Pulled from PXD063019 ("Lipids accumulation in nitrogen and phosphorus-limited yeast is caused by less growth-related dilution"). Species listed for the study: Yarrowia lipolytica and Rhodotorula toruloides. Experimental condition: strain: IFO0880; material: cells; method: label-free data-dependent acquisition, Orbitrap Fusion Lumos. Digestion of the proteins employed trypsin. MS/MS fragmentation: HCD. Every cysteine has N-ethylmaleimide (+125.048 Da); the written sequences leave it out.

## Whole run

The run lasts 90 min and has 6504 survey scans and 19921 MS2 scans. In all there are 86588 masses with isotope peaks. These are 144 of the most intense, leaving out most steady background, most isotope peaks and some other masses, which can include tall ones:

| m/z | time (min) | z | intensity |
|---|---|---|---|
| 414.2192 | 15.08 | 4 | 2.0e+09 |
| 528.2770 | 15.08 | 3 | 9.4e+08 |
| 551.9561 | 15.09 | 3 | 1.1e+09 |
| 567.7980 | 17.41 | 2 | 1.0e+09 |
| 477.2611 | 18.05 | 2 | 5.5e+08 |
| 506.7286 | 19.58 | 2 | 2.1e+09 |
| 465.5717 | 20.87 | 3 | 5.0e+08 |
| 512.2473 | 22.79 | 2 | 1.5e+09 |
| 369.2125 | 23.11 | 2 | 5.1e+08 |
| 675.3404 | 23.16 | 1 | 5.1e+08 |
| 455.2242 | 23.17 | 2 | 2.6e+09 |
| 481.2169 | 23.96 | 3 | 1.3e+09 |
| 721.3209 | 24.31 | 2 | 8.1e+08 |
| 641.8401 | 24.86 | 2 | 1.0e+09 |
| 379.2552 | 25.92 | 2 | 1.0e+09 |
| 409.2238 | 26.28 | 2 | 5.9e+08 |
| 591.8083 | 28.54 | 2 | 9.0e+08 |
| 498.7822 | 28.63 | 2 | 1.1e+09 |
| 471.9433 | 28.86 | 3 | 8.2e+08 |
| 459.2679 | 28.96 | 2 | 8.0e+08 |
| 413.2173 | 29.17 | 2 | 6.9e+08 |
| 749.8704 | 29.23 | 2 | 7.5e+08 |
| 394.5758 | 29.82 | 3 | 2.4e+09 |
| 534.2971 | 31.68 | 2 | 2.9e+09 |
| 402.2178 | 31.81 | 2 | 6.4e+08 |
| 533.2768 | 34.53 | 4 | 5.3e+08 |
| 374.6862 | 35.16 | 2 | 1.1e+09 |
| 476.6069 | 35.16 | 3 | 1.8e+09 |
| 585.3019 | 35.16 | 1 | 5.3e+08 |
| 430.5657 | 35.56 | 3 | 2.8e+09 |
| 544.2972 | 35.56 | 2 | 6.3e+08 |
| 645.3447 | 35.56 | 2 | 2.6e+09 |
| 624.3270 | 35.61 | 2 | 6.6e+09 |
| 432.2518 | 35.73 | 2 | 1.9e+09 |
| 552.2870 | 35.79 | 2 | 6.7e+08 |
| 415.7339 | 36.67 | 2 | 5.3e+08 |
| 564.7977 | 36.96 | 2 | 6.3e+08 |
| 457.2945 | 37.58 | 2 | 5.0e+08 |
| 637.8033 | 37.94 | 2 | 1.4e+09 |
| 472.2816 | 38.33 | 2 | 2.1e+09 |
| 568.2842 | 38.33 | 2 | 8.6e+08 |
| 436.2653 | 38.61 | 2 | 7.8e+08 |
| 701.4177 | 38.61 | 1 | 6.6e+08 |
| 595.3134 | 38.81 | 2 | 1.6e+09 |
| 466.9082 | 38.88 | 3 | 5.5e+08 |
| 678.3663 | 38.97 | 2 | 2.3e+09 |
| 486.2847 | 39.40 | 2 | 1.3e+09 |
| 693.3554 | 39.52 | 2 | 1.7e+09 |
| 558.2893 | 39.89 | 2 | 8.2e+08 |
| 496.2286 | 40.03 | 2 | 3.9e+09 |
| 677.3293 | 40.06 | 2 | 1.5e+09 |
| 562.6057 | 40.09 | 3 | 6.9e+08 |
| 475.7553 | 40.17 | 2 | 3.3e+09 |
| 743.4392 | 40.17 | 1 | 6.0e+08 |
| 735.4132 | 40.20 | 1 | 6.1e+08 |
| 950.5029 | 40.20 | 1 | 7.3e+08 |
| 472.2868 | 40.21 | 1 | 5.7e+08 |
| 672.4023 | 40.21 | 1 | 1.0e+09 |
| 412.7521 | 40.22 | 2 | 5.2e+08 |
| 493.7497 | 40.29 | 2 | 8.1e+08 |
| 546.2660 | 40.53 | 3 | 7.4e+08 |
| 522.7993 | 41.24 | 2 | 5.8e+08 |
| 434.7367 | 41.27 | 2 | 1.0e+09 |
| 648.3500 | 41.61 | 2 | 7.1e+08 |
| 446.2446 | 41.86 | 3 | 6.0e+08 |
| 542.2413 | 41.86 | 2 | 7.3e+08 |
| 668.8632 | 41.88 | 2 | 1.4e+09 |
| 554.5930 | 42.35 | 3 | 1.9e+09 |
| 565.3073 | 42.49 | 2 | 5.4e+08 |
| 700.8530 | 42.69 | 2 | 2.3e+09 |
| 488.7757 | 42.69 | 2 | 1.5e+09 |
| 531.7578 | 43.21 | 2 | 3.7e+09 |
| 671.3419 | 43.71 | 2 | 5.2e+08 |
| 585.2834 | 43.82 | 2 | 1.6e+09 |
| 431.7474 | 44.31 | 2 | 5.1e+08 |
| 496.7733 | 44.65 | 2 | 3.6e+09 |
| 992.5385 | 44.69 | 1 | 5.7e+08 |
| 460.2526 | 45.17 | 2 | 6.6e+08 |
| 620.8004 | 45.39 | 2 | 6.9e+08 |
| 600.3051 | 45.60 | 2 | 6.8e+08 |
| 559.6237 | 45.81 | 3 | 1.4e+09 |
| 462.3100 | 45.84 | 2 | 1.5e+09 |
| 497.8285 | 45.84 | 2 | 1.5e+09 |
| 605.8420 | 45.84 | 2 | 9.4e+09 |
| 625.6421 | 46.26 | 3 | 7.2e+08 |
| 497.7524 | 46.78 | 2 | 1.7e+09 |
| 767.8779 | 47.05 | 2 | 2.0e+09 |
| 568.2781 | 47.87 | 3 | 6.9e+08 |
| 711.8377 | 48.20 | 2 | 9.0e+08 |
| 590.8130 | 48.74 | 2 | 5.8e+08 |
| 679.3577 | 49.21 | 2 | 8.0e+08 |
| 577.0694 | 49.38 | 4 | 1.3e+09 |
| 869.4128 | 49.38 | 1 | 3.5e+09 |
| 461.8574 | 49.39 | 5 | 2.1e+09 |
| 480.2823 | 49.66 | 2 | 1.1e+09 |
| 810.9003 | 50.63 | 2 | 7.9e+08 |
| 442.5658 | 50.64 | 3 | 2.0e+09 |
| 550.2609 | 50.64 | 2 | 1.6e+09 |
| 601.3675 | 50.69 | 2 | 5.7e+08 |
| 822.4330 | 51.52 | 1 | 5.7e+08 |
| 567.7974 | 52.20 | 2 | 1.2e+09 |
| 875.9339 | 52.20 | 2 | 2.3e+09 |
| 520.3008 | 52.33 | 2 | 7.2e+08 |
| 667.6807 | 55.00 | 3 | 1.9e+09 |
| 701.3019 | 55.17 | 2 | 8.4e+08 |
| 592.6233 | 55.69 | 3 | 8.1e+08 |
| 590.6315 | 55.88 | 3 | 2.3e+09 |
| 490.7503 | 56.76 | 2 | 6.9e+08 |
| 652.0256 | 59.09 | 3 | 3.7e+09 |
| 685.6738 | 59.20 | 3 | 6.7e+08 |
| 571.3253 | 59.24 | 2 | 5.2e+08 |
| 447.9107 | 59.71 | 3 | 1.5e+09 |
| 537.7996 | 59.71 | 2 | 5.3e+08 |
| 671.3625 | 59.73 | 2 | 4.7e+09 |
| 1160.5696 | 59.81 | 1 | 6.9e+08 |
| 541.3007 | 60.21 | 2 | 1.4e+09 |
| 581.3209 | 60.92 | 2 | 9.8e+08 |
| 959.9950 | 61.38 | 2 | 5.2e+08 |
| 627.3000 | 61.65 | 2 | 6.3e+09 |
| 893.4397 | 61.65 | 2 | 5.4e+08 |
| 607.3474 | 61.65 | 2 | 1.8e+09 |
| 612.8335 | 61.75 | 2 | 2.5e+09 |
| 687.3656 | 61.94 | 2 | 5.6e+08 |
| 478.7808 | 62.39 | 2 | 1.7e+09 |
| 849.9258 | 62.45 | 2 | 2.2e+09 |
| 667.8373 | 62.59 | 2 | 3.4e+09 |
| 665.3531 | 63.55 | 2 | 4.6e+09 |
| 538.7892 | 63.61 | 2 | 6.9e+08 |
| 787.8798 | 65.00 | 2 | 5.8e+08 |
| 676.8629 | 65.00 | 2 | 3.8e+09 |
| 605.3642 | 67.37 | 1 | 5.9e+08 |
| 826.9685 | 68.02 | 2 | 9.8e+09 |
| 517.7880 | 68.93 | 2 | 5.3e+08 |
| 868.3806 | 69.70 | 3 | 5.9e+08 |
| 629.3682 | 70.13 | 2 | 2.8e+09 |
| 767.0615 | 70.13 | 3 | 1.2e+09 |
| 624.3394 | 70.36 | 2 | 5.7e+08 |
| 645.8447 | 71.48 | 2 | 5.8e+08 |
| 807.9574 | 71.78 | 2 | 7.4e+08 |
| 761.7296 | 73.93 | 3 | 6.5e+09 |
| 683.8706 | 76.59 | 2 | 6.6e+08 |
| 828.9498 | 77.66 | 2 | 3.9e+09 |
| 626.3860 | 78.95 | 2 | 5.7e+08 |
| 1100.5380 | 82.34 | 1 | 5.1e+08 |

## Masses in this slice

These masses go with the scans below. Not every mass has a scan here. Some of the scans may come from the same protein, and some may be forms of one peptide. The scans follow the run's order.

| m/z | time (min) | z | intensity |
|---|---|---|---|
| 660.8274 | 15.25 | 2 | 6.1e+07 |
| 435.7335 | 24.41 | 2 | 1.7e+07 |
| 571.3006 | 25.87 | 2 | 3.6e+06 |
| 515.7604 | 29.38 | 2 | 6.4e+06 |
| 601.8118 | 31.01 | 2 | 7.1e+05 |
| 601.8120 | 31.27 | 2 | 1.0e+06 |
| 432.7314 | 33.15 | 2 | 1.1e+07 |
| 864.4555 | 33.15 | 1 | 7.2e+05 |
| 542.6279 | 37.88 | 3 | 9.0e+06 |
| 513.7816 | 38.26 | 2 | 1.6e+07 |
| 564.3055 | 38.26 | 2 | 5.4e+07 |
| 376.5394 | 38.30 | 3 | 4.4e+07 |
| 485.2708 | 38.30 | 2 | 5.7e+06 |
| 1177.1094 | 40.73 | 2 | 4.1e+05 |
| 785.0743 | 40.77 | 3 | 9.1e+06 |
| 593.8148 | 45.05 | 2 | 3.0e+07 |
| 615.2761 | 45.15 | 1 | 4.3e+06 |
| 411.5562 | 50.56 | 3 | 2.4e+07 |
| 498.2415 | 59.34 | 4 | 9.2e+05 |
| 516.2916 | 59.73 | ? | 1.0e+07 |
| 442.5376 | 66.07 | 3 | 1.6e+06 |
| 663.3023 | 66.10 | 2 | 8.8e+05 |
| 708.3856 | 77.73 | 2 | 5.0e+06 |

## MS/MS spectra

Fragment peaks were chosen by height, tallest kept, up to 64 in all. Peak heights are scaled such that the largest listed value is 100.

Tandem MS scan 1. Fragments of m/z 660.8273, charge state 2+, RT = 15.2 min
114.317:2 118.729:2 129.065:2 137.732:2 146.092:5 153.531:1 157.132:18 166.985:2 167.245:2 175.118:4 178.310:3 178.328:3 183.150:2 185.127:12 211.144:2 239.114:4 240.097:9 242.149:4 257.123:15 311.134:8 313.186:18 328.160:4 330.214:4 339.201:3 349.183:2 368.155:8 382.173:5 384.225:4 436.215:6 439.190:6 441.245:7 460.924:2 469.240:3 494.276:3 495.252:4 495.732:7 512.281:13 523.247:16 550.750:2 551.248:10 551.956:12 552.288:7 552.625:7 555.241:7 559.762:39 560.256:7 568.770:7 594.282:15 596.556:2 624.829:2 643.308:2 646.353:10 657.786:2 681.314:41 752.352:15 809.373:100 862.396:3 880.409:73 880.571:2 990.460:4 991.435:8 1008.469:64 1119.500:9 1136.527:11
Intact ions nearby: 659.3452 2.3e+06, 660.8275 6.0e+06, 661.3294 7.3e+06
Candidate peptides:
1) ALQQAGASASSSSR	0.99
Protein: Uncharacterized protein (FGENESH: predicted gene_8.125, A0A0K3CFC6)
Marked peaks: int(AG) = 129.07 | a2 = 157.13 | y1 = 175.12 | b2 = 185.13 | int(LQ) = 242.15 | int(QQ) = 257.12 | b3 = 313.19 | int(QQA) = 328.16 | y3 = 349.18 | y4 = 436.22 | b4 = 441.25 | b5-H2O = 494.28 | b5-NH3 = 495.25 | y11-H2O^2 = 495.73 | b5 = 512.28 | y5 = 523.25 | y12-H2O^2 = 559.76 | y12-NH3^2 = 560.26 | y12^2 = 568.77 | y6 = 594.28 | y7 = 681.31 | y8 = 752.35 | y9 = 809.37 | y10-H2O = 862.40 | y10 = 880.41 | y11-H2O = 990.46 | y11-NH3 = 991.44 | y11 = 1008.47 | y12-NH3 = 1119.50 | y12 = 1136.53

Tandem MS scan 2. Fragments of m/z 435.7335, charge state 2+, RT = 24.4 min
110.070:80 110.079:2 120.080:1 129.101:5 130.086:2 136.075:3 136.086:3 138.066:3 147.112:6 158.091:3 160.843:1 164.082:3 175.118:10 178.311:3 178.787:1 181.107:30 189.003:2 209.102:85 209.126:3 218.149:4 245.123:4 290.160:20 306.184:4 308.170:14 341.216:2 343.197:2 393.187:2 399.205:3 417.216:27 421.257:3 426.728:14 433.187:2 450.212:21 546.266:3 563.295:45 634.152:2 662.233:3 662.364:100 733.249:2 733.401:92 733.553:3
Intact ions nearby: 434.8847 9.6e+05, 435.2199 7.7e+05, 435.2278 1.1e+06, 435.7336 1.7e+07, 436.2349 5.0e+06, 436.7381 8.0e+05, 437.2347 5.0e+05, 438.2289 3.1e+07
Candidate peptides:
1) HAVLGMSR	0.99
Protein: RHTO0S11e01596g1_1 (RHTO0S_11e01596g, A0A061BCD7)
Marked peaks: H immonium = 110.07 | y1-NH3 = 158.09 | y1 = 175.12 | a2 = 181.11 | b2 = 209.10 | y2-NH3 = 245.12 | b3-H2O = 290.16 | b3 = 308.17 | int(AVLG) = 341.22 | y3 = 393.19 | b4 = 421.26 | precursor-H2O^2 = 426.73 | y4-NH3 = 433.19 | y4 = 450.21 | y5-NH3 = 546.27 | y5 = 563.30 | y6 = 662.36 | y7 = 733.40

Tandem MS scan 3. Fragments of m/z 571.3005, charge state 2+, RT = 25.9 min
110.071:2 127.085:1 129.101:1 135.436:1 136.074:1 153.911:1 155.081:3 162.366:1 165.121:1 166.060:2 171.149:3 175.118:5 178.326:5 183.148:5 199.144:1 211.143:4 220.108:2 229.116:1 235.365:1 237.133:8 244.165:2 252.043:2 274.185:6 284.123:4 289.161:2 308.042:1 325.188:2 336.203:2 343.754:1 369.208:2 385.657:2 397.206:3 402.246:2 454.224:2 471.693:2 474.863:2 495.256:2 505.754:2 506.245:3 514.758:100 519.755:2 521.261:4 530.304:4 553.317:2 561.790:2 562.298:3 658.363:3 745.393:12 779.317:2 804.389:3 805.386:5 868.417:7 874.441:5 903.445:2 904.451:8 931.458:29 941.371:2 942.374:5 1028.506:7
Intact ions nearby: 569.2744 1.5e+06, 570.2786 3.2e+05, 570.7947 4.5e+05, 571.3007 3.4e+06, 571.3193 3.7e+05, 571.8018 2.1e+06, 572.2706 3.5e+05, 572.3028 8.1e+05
Candidate peptides:
1) LPGESQQINR	0.99
Protein: Sec7 domain-containing protein (AAT19DRAFT_13738, A0A2T0ACF8)
Marked peaks: int(PG-CO) = 127.09 | int(PG) = 155.08 | y1 = 175.12 | a2 = 183.15 | b2 = 211.14 | int(PGE) = 284.12 | y2 = 289.16 | b4 = 397.21 | y3 = 402.25 | y9-H2O^2 = 505.75 | y9-NH3^2 = 506.25 | y9^2 = 514.76 | y4 = 530.30 | precursor-H2O^2 = 562.30 | y5 = 658.36 | y6 = 745.39 | y7 = 874.44 | y8 = 931.46 | y9 = 1028.51

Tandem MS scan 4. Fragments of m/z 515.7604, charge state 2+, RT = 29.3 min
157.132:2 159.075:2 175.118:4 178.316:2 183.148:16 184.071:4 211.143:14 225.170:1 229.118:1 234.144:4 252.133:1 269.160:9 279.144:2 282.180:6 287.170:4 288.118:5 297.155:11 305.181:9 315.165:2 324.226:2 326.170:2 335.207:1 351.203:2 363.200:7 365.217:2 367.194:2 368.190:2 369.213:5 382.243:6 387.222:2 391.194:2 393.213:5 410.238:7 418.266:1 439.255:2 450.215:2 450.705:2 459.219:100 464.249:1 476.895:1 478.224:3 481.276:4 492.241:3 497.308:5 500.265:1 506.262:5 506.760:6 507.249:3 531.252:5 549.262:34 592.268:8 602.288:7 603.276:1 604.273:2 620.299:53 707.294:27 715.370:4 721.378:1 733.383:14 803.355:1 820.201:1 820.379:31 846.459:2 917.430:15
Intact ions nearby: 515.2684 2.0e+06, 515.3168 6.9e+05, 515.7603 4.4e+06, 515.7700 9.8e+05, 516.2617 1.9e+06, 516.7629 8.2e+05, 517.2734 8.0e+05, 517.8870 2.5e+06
Candidate peptides:
1) LPLN(deam)NSSER	0.99
Protein: Aspartate--tRNA ligase, cytoplasmic (AAT19DRAFT_14258, A0A2T0AB94)
Marked peaks: y1 = 175.12 | a2 = 183.15 | b2 = 211.14 | int(LN(deam)) = 229.12 | b3 = 324.23 | int(PLN(deam)) = 326.17 | y3 = 391.19 | b4 = 439.26 | y8-H2O^2 = 450.22 | y8-NH3^2 = 450.71 | y8^2 = 459.22 | y4 = 478.22 | precursor-H2O^2 = 506.76 | precursor-NH3^2 = 507.25 | y5 = 592.27 | y6 = 707.29 | y7-NH3 = 803.36 | y7 = 820.38 | y8 = 917.43

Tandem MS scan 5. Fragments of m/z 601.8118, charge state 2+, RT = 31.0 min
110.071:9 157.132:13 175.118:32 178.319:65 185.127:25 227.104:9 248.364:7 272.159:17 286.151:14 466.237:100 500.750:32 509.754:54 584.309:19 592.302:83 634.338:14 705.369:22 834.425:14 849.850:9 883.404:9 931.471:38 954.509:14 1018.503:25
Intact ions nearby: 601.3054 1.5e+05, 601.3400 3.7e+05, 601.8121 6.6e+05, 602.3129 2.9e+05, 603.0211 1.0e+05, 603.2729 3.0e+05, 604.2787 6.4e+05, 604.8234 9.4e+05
Candidate peptides:
1) IASPEAM(ox)QAIR	0.99
Protein: Uncharacterized protein (FGENESH: predicted gene_8.125, A0A0K3CFC6)
Marked peaks: a2 = 157.13 | y1 = 175.12 | b2 = 185.13 | int(PE) = 227.10 | b3 = 272.16 | y8^2 = 466.24 | y9-H2O^2 = 500.75 | y9^2 = 509.75 | y5 = 634.34 | y6 = 705.37 | y7 = 834.43 | y8 = 931.47 | y9 = 1018.50

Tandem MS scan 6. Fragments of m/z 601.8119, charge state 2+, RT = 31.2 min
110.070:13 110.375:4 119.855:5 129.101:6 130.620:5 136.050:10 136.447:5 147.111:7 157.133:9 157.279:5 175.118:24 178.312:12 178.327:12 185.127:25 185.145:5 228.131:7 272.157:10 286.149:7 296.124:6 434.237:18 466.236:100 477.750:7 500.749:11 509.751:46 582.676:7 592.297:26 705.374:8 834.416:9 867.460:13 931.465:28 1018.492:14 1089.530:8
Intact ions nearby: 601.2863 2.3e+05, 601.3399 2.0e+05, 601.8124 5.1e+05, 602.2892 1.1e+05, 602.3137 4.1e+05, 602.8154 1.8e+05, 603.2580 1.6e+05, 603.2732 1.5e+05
Same precursor as scan 5 and at about the same time. Shared peaks include scan 5's b3, y1, y6, y7, y8, y8^2, y9 and y9^2.
Candidate peptides:
1) IASPEAM(ox)QAIR	0.99
Protein: Uncharacterized protein (FGENESH: predicted gene_8.125, A0A0K3CFC6)
Marked peaks: a2 = 157.13 | y1 = 175.12 | b2 = 185.13 | b3 = 272.16 | y8-CH4SO^2 = 434.24 | y8^2 = 466.24 | y9-CH4SO^2 = 477.75 | y9-H2O^2 = 500.75 | y9^2 = 509.75 | y6 = 705.37 | y7 = 834.42 | y8-CH4SO = 867.46 | y8 = 931.47 | y9 = 1018.49 | y10 = 1089.53

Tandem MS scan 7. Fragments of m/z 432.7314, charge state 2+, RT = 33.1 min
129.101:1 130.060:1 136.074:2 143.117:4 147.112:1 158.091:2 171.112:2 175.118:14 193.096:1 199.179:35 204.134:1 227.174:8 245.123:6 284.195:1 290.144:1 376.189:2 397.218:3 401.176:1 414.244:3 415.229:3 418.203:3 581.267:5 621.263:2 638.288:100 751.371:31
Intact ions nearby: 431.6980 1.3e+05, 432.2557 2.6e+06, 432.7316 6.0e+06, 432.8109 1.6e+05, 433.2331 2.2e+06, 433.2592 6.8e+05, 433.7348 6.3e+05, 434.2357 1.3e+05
Candidate peptides:
1) ILGYQDR	0.99
Protein: Sec7 domain-containing protein (AAT19DRAFT_13738, A0A2T0ACF8)
Marked peaks: Y immonium = 136.07 | int(LG-CO) = 143.12 | y1-NH3 = 158.09 | int(LG) = 171.11 | y1 = 175.12 | a2 = 199.18 | b2 = 227.17 | b3 = 284.20 | y2 = 290.14 | y6^2 = 376.19 | y3-NH3 = 401.18 | y3 = 418.20 | y4 = 581.27 | y5-NH3 = 621.26 | y5 = 638.29 | y6 = 751.37

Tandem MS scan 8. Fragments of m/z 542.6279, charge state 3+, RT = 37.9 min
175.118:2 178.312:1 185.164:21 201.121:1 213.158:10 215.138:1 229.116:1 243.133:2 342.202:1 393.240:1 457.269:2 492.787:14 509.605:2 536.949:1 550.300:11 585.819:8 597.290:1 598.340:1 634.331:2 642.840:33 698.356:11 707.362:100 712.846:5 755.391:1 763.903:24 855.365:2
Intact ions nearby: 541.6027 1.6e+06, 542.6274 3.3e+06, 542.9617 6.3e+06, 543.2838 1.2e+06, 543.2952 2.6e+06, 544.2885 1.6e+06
Candidate peptides:
1) VLENADAQAVGIGGRR	0.99
Protein: tRNA (adenine(58)-N(1))-methyltransferase non-catalytic subunit TRM6 (FGENESH: predicted gene_1.501, A0A0K3C818)
Marked peaks: y1 = 175.12 | a2 = 185.16 | b2 = 213.16 | int(LE-CO) = 215.14 | int(LE) = 243.13 | b3 = 342.20 | y8^2 = 393.24 | y9^2 = 457.27 | y10^2 = 492.79 | y15^3 = 509.61 | precursor-NH3^3 = 536.95 | y11^2 = 550.30 | y12^2 = 585.82 | y6-NH3 = 598.34 | y13-NH3^2 = 634.33 | y13^2 = 642.84 | y14-H2O^2 = 698.36 | y14^2 = 707.36 | y15-NH3^2 = 755.39 | y15^2 = 763.90

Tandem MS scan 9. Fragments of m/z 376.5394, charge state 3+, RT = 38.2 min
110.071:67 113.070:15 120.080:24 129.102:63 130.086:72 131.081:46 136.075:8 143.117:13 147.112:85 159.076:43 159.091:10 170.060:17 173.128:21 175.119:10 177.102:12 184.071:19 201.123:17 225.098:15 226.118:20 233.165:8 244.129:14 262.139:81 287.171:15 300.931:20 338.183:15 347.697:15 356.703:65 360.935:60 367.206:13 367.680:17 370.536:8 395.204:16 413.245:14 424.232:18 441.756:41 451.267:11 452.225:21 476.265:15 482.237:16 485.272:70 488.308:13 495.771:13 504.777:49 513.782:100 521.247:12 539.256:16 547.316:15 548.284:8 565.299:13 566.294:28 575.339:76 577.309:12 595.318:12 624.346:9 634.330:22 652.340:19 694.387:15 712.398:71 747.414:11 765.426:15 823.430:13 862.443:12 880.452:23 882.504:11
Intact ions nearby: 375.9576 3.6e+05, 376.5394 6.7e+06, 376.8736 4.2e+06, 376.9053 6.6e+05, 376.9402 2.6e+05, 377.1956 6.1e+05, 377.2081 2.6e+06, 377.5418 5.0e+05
Candidate peptides:
1) TGSGLHSILDK	0.99
Protein: Aspartate--tRNA ligase, cytoplasmic (AAT19DRAFT_14258, A0A2T0AB94)
Marked peaks: H immonium = 110.07 | y1-H2O = 129.10 | y1-NH3 = 130.09 | a2 = 131.08 | y1 = 147.11 | b2 = 159.08 | int(SI-CO) = 173.13 | int(SI) = 201.12 | int(HS) = 225.10 | y2-H2O = 244.13 | y2 = 262.14 | int(LHS) = 338.18 | y6-H2O^2 = 347.70 | y6^2 = 356.70 | precursor-H2O^3 = 370.54 | int(SGLH) = 395.20 | y7^2 = 413.25 | y8^2 = 441.76 | int(LHSI) = 451.27 | y9-H2O^2 = 476.27 | y9^2 = 485.27 | y4 = 488.31 | y10-H2O^2 = 504.78 | y10^2 = 513.78 | y5 = 575.34 | y6-H2O = 694.39 | y6 = 712.40 | y8 = 882.50

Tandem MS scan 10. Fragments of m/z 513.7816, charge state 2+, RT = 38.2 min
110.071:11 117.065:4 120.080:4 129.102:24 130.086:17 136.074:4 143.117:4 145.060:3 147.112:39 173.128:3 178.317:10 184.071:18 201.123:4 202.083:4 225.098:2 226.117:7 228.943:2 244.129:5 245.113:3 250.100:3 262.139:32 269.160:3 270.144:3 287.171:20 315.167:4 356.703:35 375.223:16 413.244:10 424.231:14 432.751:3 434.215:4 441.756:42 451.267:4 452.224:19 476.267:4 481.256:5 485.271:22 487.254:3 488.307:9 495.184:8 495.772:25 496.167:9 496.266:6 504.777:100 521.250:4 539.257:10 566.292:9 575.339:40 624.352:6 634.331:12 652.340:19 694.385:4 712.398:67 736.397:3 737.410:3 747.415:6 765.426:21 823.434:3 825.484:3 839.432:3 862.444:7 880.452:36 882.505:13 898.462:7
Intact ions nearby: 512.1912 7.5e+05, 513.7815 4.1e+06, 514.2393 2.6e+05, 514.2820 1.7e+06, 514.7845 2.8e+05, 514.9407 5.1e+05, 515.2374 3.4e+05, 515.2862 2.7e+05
Compared with scan 9, this peptide measures about 101.05 Da lighter. The peaks in common include that scan's y4, y5, y6, y6^2, y7^2, y8, y8^2 and y9^2.
Candidate peptides:
1) GSGLHSILDK	0.99
Protein: Aspartate--tRNA ligase, cytoplasmic (AAT19DRAFT_14258, A0A2T0AB94)
Marked peaks: H immonium = 110.07 | a2 = 117.07 | y1-H2O = 129.10 | y1-NH3 = 130.09 | b2 = 145.06 | y1 = 147.11 | int(SI-CO) = 173.13 | b3-H2O = 184.07 | int(SI) = 201.12 | b3 = 202.08 | int(HS) = 225.10 | y2-H2O = 244.13 | y2-NH3 = 245.11 | y2 = 262.14 | a4 = 287.17 | b4 = 315.17 | y6^2 = 356.70 | y3 = 375.22 | y7^2 = 413.24 | a5 = 424.23 | y8-H2O^2 = 432.75 | b5-H2O = 434.22 | y8^2 = 441.76 | int(LHSI) = 451.27 | b5 = 452.22 | y9-H2O^2 = 476.27 | y9^2 = 485.27 | y4 = 488.31 | precursor-H2O^2 = 504.78 | b6-H2O = 521.25 | b6 = 539.26 | y5 = 575.34 | b7-H2O = 634.33 | b7 = 652.34 | y6-H2O = 694.39 | y6 = 712.40 | b8-H2O = 747.42 | b8 = 765.43 | y7 = 825.48 | b9-H2O = 862.44 | b9 = 880.45 | y8 = 882.51

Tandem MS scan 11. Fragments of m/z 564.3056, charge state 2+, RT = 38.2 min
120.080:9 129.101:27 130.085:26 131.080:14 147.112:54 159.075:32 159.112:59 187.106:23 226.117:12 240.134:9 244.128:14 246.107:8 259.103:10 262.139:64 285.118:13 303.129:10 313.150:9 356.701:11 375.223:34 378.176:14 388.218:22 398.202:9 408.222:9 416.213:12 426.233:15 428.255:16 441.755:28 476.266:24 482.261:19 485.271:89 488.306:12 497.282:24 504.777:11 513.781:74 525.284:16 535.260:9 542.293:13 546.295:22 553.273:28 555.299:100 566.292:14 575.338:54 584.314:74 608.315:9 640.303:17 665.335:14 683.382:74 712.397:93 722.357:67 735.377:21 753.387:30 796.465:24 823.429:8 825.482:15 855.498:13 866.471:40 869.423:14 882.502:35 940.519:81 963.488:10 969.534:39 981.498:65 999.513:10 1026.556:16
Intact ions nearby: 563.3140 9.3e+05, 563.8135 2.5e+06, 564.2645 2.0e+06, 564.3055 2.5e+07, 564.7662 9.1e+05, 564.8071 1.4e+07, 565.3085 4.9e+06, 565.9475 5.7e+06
The same neutral mass as scan 9, at another charge and at about the same time. The peaks in common include that scan's y4, y5, y6, y6^2, y8, y8^2, y9^2 and y10^2.
Candidate peptides:
1) TGSGLHSILDK	0.99
Protein: Aspartate--tRNA ligase, cytoplasmic (AAT19DRAFT_14258, A0A2T0AB94)
Marked peaks: y1-H2O = 129.10 | y1-NH3 = 130.09 | a2 = 131.08 | y1 = 147.11 | b2 = 159.08 | y2-H2O = 244.13 | b3 = 246.11 | y2 = 262.14 | b4-H2O = 285.12 | b4 = 303.13 | y6^2 = 356.70 | y3 = 375.22 | a5 = 388.22 | b5-H2O = 398.20 | b5 = 416.21 | y8^2 = 441.76 | y9-H2O^2 = 476.27 | y9^2 = 485.27 | y4 = 488.31 | y10-H2O^2 = 504.78 | y10^2 = 513.78 | b6-H2O = 535.26 | b6 = 553.27 | precursor-H2O^2 = 555.30 | y5 = 575.34 | b7 = 640.30 | y6 = 712.40 | b8-H2O = 735.38 | b8 = 753.39 | y7 = 825.48 | b9 = 866.47 | y8 = 882.50 | b10-H2O = 963.49 | y9 = 969.53 | b10 = 981.50 | y10 = 1026.56

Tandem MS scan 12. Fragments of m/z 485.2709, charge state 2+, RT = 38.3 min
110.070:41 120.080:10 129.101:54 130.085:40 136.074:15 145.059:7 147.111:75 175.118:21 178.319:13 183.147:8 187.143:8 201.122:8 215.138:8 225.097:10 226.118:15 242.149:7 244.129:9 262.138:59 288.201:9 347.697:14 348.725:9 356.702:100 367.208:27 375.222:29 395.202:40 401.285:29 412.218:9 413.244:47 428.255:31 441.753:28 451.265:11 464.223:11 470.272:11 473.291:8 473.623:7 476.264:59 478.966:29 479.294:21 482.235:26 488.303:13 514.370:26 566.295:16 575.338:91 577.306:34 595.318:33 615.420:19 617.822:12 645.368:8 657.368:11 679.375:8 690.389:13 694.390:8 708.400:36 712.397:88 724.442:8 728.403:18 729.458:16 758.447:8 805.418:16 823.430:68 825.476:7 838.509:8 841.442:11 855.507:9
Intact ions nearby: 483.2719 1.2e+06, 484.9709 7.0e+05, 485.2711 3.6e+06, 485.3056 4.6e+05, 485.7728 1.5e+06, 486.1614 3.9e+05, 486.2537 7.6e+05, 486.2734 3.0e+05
Against scan 10, the neutral mass is about 57.02 Da lighter. The peaks in common include that scan's y3, y4, y5, y6, y6^2, y7, y7^2 and y8^2. Moved by the same mass: that scan's b3 to 145.06 (b2 here), b5 to 395.20 (b4 here), b6 to 482.24 (b5 here), b7 to 595.32 (b6 here), b8 to 708.40 (b7 here).
Candidate peptides:
1) SGLHSILDK	0.99
Protein: Aspartate--tRNA ligase, cytoplasmic (AAT19DRAFT_14258, A0A2T0AB94)
Marked peaks: H immonium = 110.07 | y1-H2O = 129.10 | y1-NH3 = 130.09 | b2 = 145.06 | y1 = 147.11 | int(SI) = 201.12 | int(HS) = 225.10 | y2-H2O = 244.13 | y2 = 262.14 | y6-H2O^2 = 347.70 | y6^2 = 356.70 | a4 = 367.21 | y3 = 375.22 | b4 = 395.20 | b8^2 = 412.22 | y7^2 = 413.24 | y8^2 = 441.75 | int(LHSI) = 451.27 | b5-H2O = 464.22 | precursor-H2O^2 = 476.26 | b5 = 482.24 | y4 = 488.30 | y5 = 575.34 | b6-H2O = 577.31 | b6 = 595.32 | b7-H2O = 690.39 | y6-H2O = 694.39 | b7 = 708.40 | y6 = 712.40 | b8-H2O = 805.42 | b8 = 823.43 | y7 = 825.48

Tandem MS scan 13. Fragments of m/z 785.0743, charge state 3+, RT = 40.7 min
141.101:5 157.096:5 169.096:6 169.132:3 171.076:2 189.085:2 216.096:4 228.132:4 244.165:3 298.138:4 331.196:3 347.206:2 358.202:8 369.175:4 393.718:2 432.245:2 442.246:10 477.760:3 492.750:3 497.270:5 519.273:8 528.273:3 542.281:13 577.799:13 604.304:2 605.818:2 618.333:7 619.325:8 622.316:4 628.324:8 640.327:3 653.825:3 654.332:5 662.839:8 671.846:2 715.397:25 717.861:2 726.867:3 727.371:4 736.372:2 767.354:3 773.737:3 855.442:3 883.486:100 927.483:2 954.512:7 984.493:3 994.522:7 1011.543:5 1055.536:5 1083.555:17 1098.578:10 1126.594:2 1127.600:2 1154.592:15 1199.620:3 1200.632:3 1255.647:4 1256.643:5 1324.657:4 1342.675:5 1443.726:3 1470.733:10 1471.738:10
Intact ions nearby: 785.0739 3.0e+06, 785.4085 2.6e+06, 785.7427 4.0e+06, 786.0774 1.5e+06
Candidate peptides:
1) VGAFSRPAPAEATSQPAPVSTSPK	0.99
Protein: Uncharacterized protein (AAT19DRAFT_14994, A0A2T0A9E6)
Marked peaks: int(PA-CO) = 141.10 | b2 = 157.10 | int(PA) = 169.10 | int(TS-H2O) = 171.08 | int(TS) = 189.09 | int(SQ) = 216.10 | b3 = 228.13 | y2 = 244.17 | int(PAE) = 298.14 | y3 = 331.20 | b7^2 = 358.20 | int(APAE) = 369.18 | b8^2 = 393.72 | y4 = 432.25 | b9^2 = 442.25 | b10^2 = 477.76 | y10-H2O^2 = 497.27 | y5 = 519.27 | b11^2 = 542.28 | b12^2 = 577.80 | b6 = 618.33 | b13-H2O^2 = 619.33 | b13^2 = 628.32 | b14-H2O^2 = 662.84 | b14^2 = 671.85 | b7 = 715.40 | b15-H2O^2 = 726.87 | b15-H2O^2 isotope = 727.37 | b9 = 883.49 | b10 = 954.51 | y10-NH3 = 994.52 | y10 = 1011.54 | b22^2 = 1055.54 | b11 = 1083.56 | y11 = 1098.58 | a12 = 1126.59 | a12 isotope = 1127.60 | b12 = 1154.59 | y12 = 1199.62 | y12 isotope = 1200.63 | b13 = 1255.65 | b13 isotope = 1256.64 | b14-H2O = 1324.66 | b14 = 1342.68 | b15 = 1470.73 | b15 isotope = 1471.74

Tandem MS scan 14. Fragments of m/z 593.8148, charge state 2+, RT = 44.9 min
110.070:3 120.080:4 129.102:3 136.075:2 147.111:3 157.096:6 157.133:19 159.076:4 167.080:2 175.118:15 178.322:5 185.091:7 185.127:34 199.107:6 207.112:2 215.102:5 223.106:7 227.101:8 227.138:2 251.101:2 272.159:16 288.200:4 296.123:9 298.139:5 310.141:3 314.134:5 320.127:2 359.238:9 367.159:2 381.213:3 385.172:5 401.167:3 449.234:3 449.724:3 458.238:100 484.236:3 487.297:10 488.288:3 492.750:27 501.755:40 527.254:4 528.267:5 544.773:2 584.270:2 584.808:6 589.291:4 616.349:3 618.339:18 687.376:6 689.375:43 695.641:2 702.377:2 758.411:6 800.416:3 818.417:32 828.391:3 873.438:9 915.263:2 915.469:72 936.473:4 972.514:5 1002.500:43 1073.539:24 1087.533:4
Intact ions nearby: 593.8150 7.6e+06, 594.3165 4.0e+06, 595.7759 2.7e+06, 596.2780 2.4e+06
Compared with scan 5, the neutral mass is about 15.99 Da lighter. The peaks in common include scan 5's b2, b3 and y1. Shifted by that mass, divided by the ion's charge: scan 5's y5 to 618.34, y6 to 689.38, y7 to 818.42, y8 to 915.47, y8^2 to 458.24.
Candidate peptides:
1) IASPEAMQAIR	0.99
Protein: Uncharacterized protein (FGENESH: predicted gene_8.125, A0A0K3CFC6)
Marked peaks: int(SP-CO) = 157.10 | a2 = 157.13 | int(AS) = 159.08 | int(SP-H2O) = 167.08 | y1 = 175.12 | int(SP) = 185.09 | b2 = 185.13 | int(PE-CO) = 199.11 | int(PE) = 227.10 | b3 = 272.16 | y2 = 288.20 | int(SPE-H2O) = 296.12 | int(PEA) = 298.14 | int(SPE) = 314.13 | y3 = 359.24 | int(ASPE) = 385.17 | y8-H2O^2 = 449.23 | y8-NH3^2 = 449.72 | y8^2 = 458.24 | y4 = 487.30 | y9-H2O^2 = 492.75 | y9^2 = 501.76 | y10-H2O^2 = 528.27 | precursor-H2O^2 = 584.81 | y5 = 618.34 | y6 = 689.38 | y7 = 818.42 | b8 = 828.39 | y8 = 915.47 | y9 = 1002.50 | y10 = 1073.54

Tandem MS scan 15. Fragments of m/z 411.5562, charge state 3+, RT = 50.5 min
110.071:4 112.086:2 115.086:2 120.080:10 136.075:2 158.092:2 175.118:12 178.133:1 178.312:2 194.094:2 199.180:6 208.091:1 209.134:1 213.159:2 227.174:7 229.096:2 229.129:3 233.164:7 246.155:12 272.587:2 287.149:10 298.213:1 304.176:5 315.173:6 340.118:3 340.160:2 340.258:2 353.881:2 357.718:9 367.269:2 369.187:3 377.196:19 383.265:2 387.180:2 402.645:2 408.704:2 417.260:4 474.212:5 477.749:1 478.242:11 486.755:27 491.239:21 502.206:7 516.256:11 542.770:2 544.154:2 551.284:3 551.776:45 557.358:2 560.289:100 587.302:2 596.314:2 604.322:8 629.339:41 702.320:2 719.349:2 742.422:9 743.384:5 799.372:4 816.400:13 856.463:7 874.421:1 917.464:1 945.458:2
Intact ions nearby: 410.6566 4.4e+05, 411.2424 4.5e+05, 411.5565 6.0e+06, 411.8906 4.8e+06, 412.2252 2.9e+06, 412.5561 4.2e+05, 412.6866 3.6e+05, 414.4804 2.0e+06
Candidate peptides:
1) LFRPDLNMAR	0.99
Protein: branched-chain-amino-acid transaminase (RHTO0S_28e00848g, A0A061BJJ1)
Marked peaks: R-NH3 immonium = 112.09 | F immonium = 120.08 | y1-NH3 = 158.09 | y1 = 175.12 | b3^2 = 209.13 | y2-NH3 = 229.13 | a2 = 233.16 | y2 = 246.16 | int(FR) = 304.18 | b5^2 = 315.17 | int(RPD) = 369.19 | y3 = 377.20 | y7^2 = 408.70 | b3 = 417.26 | y4-NH3 = 474.21 | y8-H2O^2 = 477.75 | y8-NH3^2 = 478.24 | y8^2 = 486.76 | y4 = 491.24 | int(FRPD) = 516.26 | y9-H2O^2 = 551.28 | y9-NH3^2 = 551.78 | y9^2 = 560.29 | y5 = 604.32 | b5 = 629.34 | y6-NH3 = 702.32 | y6 = 719.35 | b6 = 742.42 | y7-NH3 = 799.37 | y7 = 816.40 | b7 = 856.46

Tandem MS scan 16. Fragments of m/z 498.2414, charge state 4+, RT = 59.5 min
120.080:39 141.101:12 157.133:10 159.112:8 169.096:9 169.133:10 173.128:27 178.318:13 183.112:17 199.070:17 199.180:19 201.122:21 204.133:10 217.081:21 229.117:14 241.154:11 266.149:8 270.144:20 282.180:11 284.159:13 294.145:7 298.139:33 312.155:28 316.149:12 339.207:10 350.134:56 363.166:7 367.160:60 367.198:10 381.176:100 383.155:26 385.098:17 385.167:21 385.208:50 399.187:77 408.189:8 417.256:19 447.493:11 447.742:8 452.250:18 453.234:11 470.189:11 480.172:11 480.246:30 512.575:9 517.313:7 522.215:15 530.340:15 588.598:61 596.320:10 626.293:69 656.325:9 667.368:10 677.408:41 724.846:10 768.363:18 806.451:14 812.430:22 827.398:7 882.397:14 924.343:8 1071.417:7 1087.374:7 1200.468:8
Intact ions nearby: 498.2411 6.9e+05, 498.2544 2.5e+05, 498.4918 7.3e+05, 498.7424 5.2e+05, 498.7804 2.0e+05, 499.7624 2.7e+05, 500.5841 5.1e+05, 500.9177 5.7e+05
Candidate peptides:
1) ILCSHDENFEFLNRK	0.99
Protein: phenylalanine--tRNA ligase (FGENESH: predicted gene_3.437, A0A0K3CC46)
Marked peaks: F immonium = 120.08 | a2 = 199.18 | y5^2 = 339.21 | y3 = 417.26 | y12^3 = 512.58 | y4 = 530.34 | y13^3 = 588.60 | y14^3 = 626.29 | y10^2 = 656.33 | y5 = 677.41 | y11^2 = 724.85 | y12^2 = 768.36 | y6 = 806.45 | y13^2 = 882.40

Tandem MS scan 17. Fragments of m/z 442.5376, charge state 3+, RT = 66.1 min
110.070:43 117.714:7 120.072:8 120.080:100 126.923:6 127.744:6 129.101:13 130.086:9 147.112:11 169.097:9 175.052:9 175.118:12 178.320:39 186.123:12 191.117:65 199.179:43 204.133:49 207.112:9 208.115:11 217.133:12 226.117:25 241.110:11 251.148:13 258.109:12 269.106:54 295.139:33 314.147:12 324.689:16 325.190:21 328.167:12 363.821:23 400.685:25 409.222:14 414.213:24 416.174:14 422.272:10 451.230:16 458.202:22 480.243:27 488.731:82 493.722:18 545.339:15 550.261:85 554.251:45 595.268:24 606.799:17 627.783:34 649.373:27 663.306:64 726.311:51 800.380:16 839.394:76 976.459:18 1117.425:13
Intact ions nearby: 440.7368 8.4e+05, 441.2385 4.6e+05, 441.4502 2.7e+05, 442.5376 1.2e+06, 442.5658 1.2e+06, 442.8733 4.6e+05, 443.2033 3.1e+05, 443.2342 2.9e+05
Candidate peptides:
1) AFMHLMDFEGK	0.99
Protein: Sec7 domain-containing protein (AAT19DRAFT_13738, A0A2T0ACF8)
Marked peaks: H immonium = 110.07 | F immonium = 120.08 | y1-H2O = 129.10 | y1-NH3 = 130.09 | y1 = 147.11 | y2-H2O = 186.12 | a2 = 191.12 | y2 = 204.13 | int(MH-CO) = 241.11 | int(HL) = 251.15 | int(MH) = 269.11 | int(FMH) = 416.17 | y4 = 480.24 | y8^2 = 488.73 | y9^2 = 554.25 | y5 = 595.27 | y10^2 = 627.78 | precursor^2 = 663.31 | y6 = 726.31 | y7 = 839.39 | y8 = 976.46

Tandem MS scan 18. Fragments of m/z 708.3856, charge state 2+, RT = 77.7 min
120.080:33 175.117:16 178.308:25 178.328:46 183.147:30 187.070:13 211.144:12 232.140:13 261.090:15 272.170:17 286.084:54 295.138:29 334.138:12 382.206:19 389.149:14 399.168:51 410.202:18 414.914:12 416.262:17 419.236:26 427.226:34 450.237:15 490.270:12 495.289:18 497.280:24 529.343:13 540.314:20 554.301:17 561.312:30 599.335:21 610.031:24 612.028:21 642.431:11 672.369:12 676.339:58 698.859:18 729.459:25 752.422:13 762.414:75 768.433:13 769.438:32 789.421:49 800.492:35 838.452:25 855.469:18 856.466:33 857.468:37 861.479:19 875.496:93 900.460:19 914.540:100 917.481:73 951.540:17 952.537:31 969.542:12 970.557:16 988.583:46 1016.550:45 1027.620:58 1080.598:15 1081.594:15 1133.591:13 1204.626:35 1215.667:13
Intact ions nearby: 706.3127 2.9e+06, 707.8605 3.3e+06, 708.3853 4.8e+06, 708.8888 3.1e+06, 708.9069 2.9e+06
Candidate peptides:
1) EAGMINASLLALGR	0.99
Protein: BY PROTMAP: gi|472580417|gb|EMS18221.1| kinesin family member 11 [Rhodosporidium toruloides NP11] gi|647403675|emb|CDR49759.1| RHTO0S32e00254g1_1 [Rhodosporidium toruloides] (FGENESH: predicted gene_16.23, A0A0K3CV08)
Marked peaks: y1 = 175.12 | y2 = 232.14 | b4 = 389.15 | y4 = 416.26 | y5 = 529.34 | y12-H2O^2 = 599.34 | y6 = 642.43 | y7 = 729.46 | y8 = 800.49 | y9 = 914.54 | y10 = 1027.62 | y12 = 1215.67
Likely co-fragmented peptide: GCIVQIDAAPFR (2+), giving b2 = 286.08 | b3 = 399.17 | y3 = 419.24 | y5 = 561.31 | y6 = 676.34 | y7 = 789.42 | y8 = 917.48 | y9 = 1016.55

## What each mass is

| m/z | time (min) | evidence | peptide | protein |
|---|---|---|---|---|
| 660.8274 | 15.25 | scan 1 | ALQQAGASASSSSR | Uncharacterized protein (A0A0K3CFC6) |
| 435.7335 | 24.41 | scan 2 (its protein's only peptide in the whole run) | HAVLGMSR | RHTO0S11e01596g1_1 (A0A061BCD7) (rests on one peptide) |
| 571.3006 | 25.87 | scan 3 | LPGESQQINR | Sec7 domain-containing protein (A0A2T0ACF8) |
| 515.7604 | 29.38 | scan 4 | LPLN(deam)NSSER | Aspartate--tRNA ligase, cytoplasmic (A0A2T0AB94) |
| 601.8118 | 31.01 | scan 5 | IASPEAM(ox)QAIR | Uncharacterized protein (A0A0K3CFC6) |
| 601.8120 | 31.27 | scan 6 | IASPEAM(ox)QAIR | Uncharacterized protein (A0A0K3CFC6) |
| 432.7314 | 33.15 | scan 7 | ILGYQDR | Sec7 domain-containing protein (A0A2T0ACF8) |
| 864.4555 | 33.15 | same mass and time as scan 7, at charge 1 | ILGYQDR | Sec7 domain-containing protein (A0A2T0ACF8) |
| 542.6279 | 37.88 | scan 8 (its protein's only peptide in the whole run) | VLENADAQAVGIGGRR | tRNA (adenine(58)-N(1))-methyltransferase non-catalytic subunit TRM6 (A0A0K3C818) (rests on one peptide) |
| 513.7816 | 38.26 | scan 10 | GSGLHSILDK | Aspartate--tRNA ligase, cytoplasmic (A0A2T0AB94) |
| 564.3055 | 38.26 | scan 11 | TGSGLHSILDK | Aspartate--tRNA ligase, cytoplasmic (A0A2T0AB94) |
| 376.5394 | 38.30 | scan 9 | TGSGLHSILDK | Aspartate--tRNA ligase, cytoplasmic (A0A2T0AB94) |
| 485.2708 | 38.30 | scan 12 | SGLHSILDK | Aspartate--tRNA ligase, cytoplasmic (A0A2T0AB94) |
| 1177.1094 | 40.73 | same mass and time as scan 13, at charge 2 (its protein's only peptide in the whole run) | VGAFSRPAPAEATSQPAPVSTSPK | Uncharacterized protein (A0A2T0A9E6) (rests on one peptide) |
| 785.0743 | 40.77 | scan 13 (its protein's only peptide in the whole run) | VGAFSRPAPAEATSQPAPVSTSPK | Uncharacterized protein (A0A2T0A9E6) (rests on one peptide) |
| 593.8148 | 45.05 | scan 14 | IASPEAMQAIR | Uncharacterized protein (A0A0K3CFC6) |
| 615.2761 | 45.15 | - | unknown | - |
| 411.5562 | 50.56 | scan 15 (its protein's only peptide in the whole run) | LFRPDLNMAR | branched-chain-amino-acid transaminase (A0A061BJJ1) (rests on one peptide) |
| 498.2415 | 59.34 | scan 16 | ILCSHDENFEFLNRK | phenylalanine--tRNA ligase (A0A0K3CC46) |
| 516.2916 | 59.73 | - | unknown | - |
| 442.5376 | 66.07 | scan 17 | AFMHLMDFEGK | Sec7 domain-containing protein (A0A2T0ACF8) |
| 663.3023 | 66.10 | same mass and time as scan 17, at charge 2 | AFMHLMDFEGK | Sec7 domain-containing protein (A0A2T0ACF8) |
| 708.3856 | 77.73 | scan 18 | EAGMINASLLALGR | BY PROTMAP: gi|472580417|gb|EMS18221.1| kinesin family member 11 [Rhodosporidium toruloides NP11] gi|647403675|emb|CDR49759.1| RHTO0S32e00254g1_1 [Rhodosporidium toruloides] (A0A0K3CV08) |

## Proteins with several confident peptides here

- Scans 1, 5, 6 and 14: 2 peptides of Uncharacterized protein (FGENESH: predicted gene_8.125, A0A0K3CFC6). These scans cover residues 59-69 and 404-417 of its 458 residues.
- Scans 3, 7 and 17: 3 peptides of Sec7 domain-containing protein (AAT19DRAFT_13738, A0A2T0ACF8). These scans cover residues 688-698, 713-722 and 1451-1457 of its 1599 residues.
- Scans 4, 9, 10, 11 and 12: 4 peptides of Aspartate--tRNA ligase, cytoplasmic (AAT19DRAFT_14258, A0A2T0AB94). These scans cover residues 41-51 and 161-169 of its 636 residues.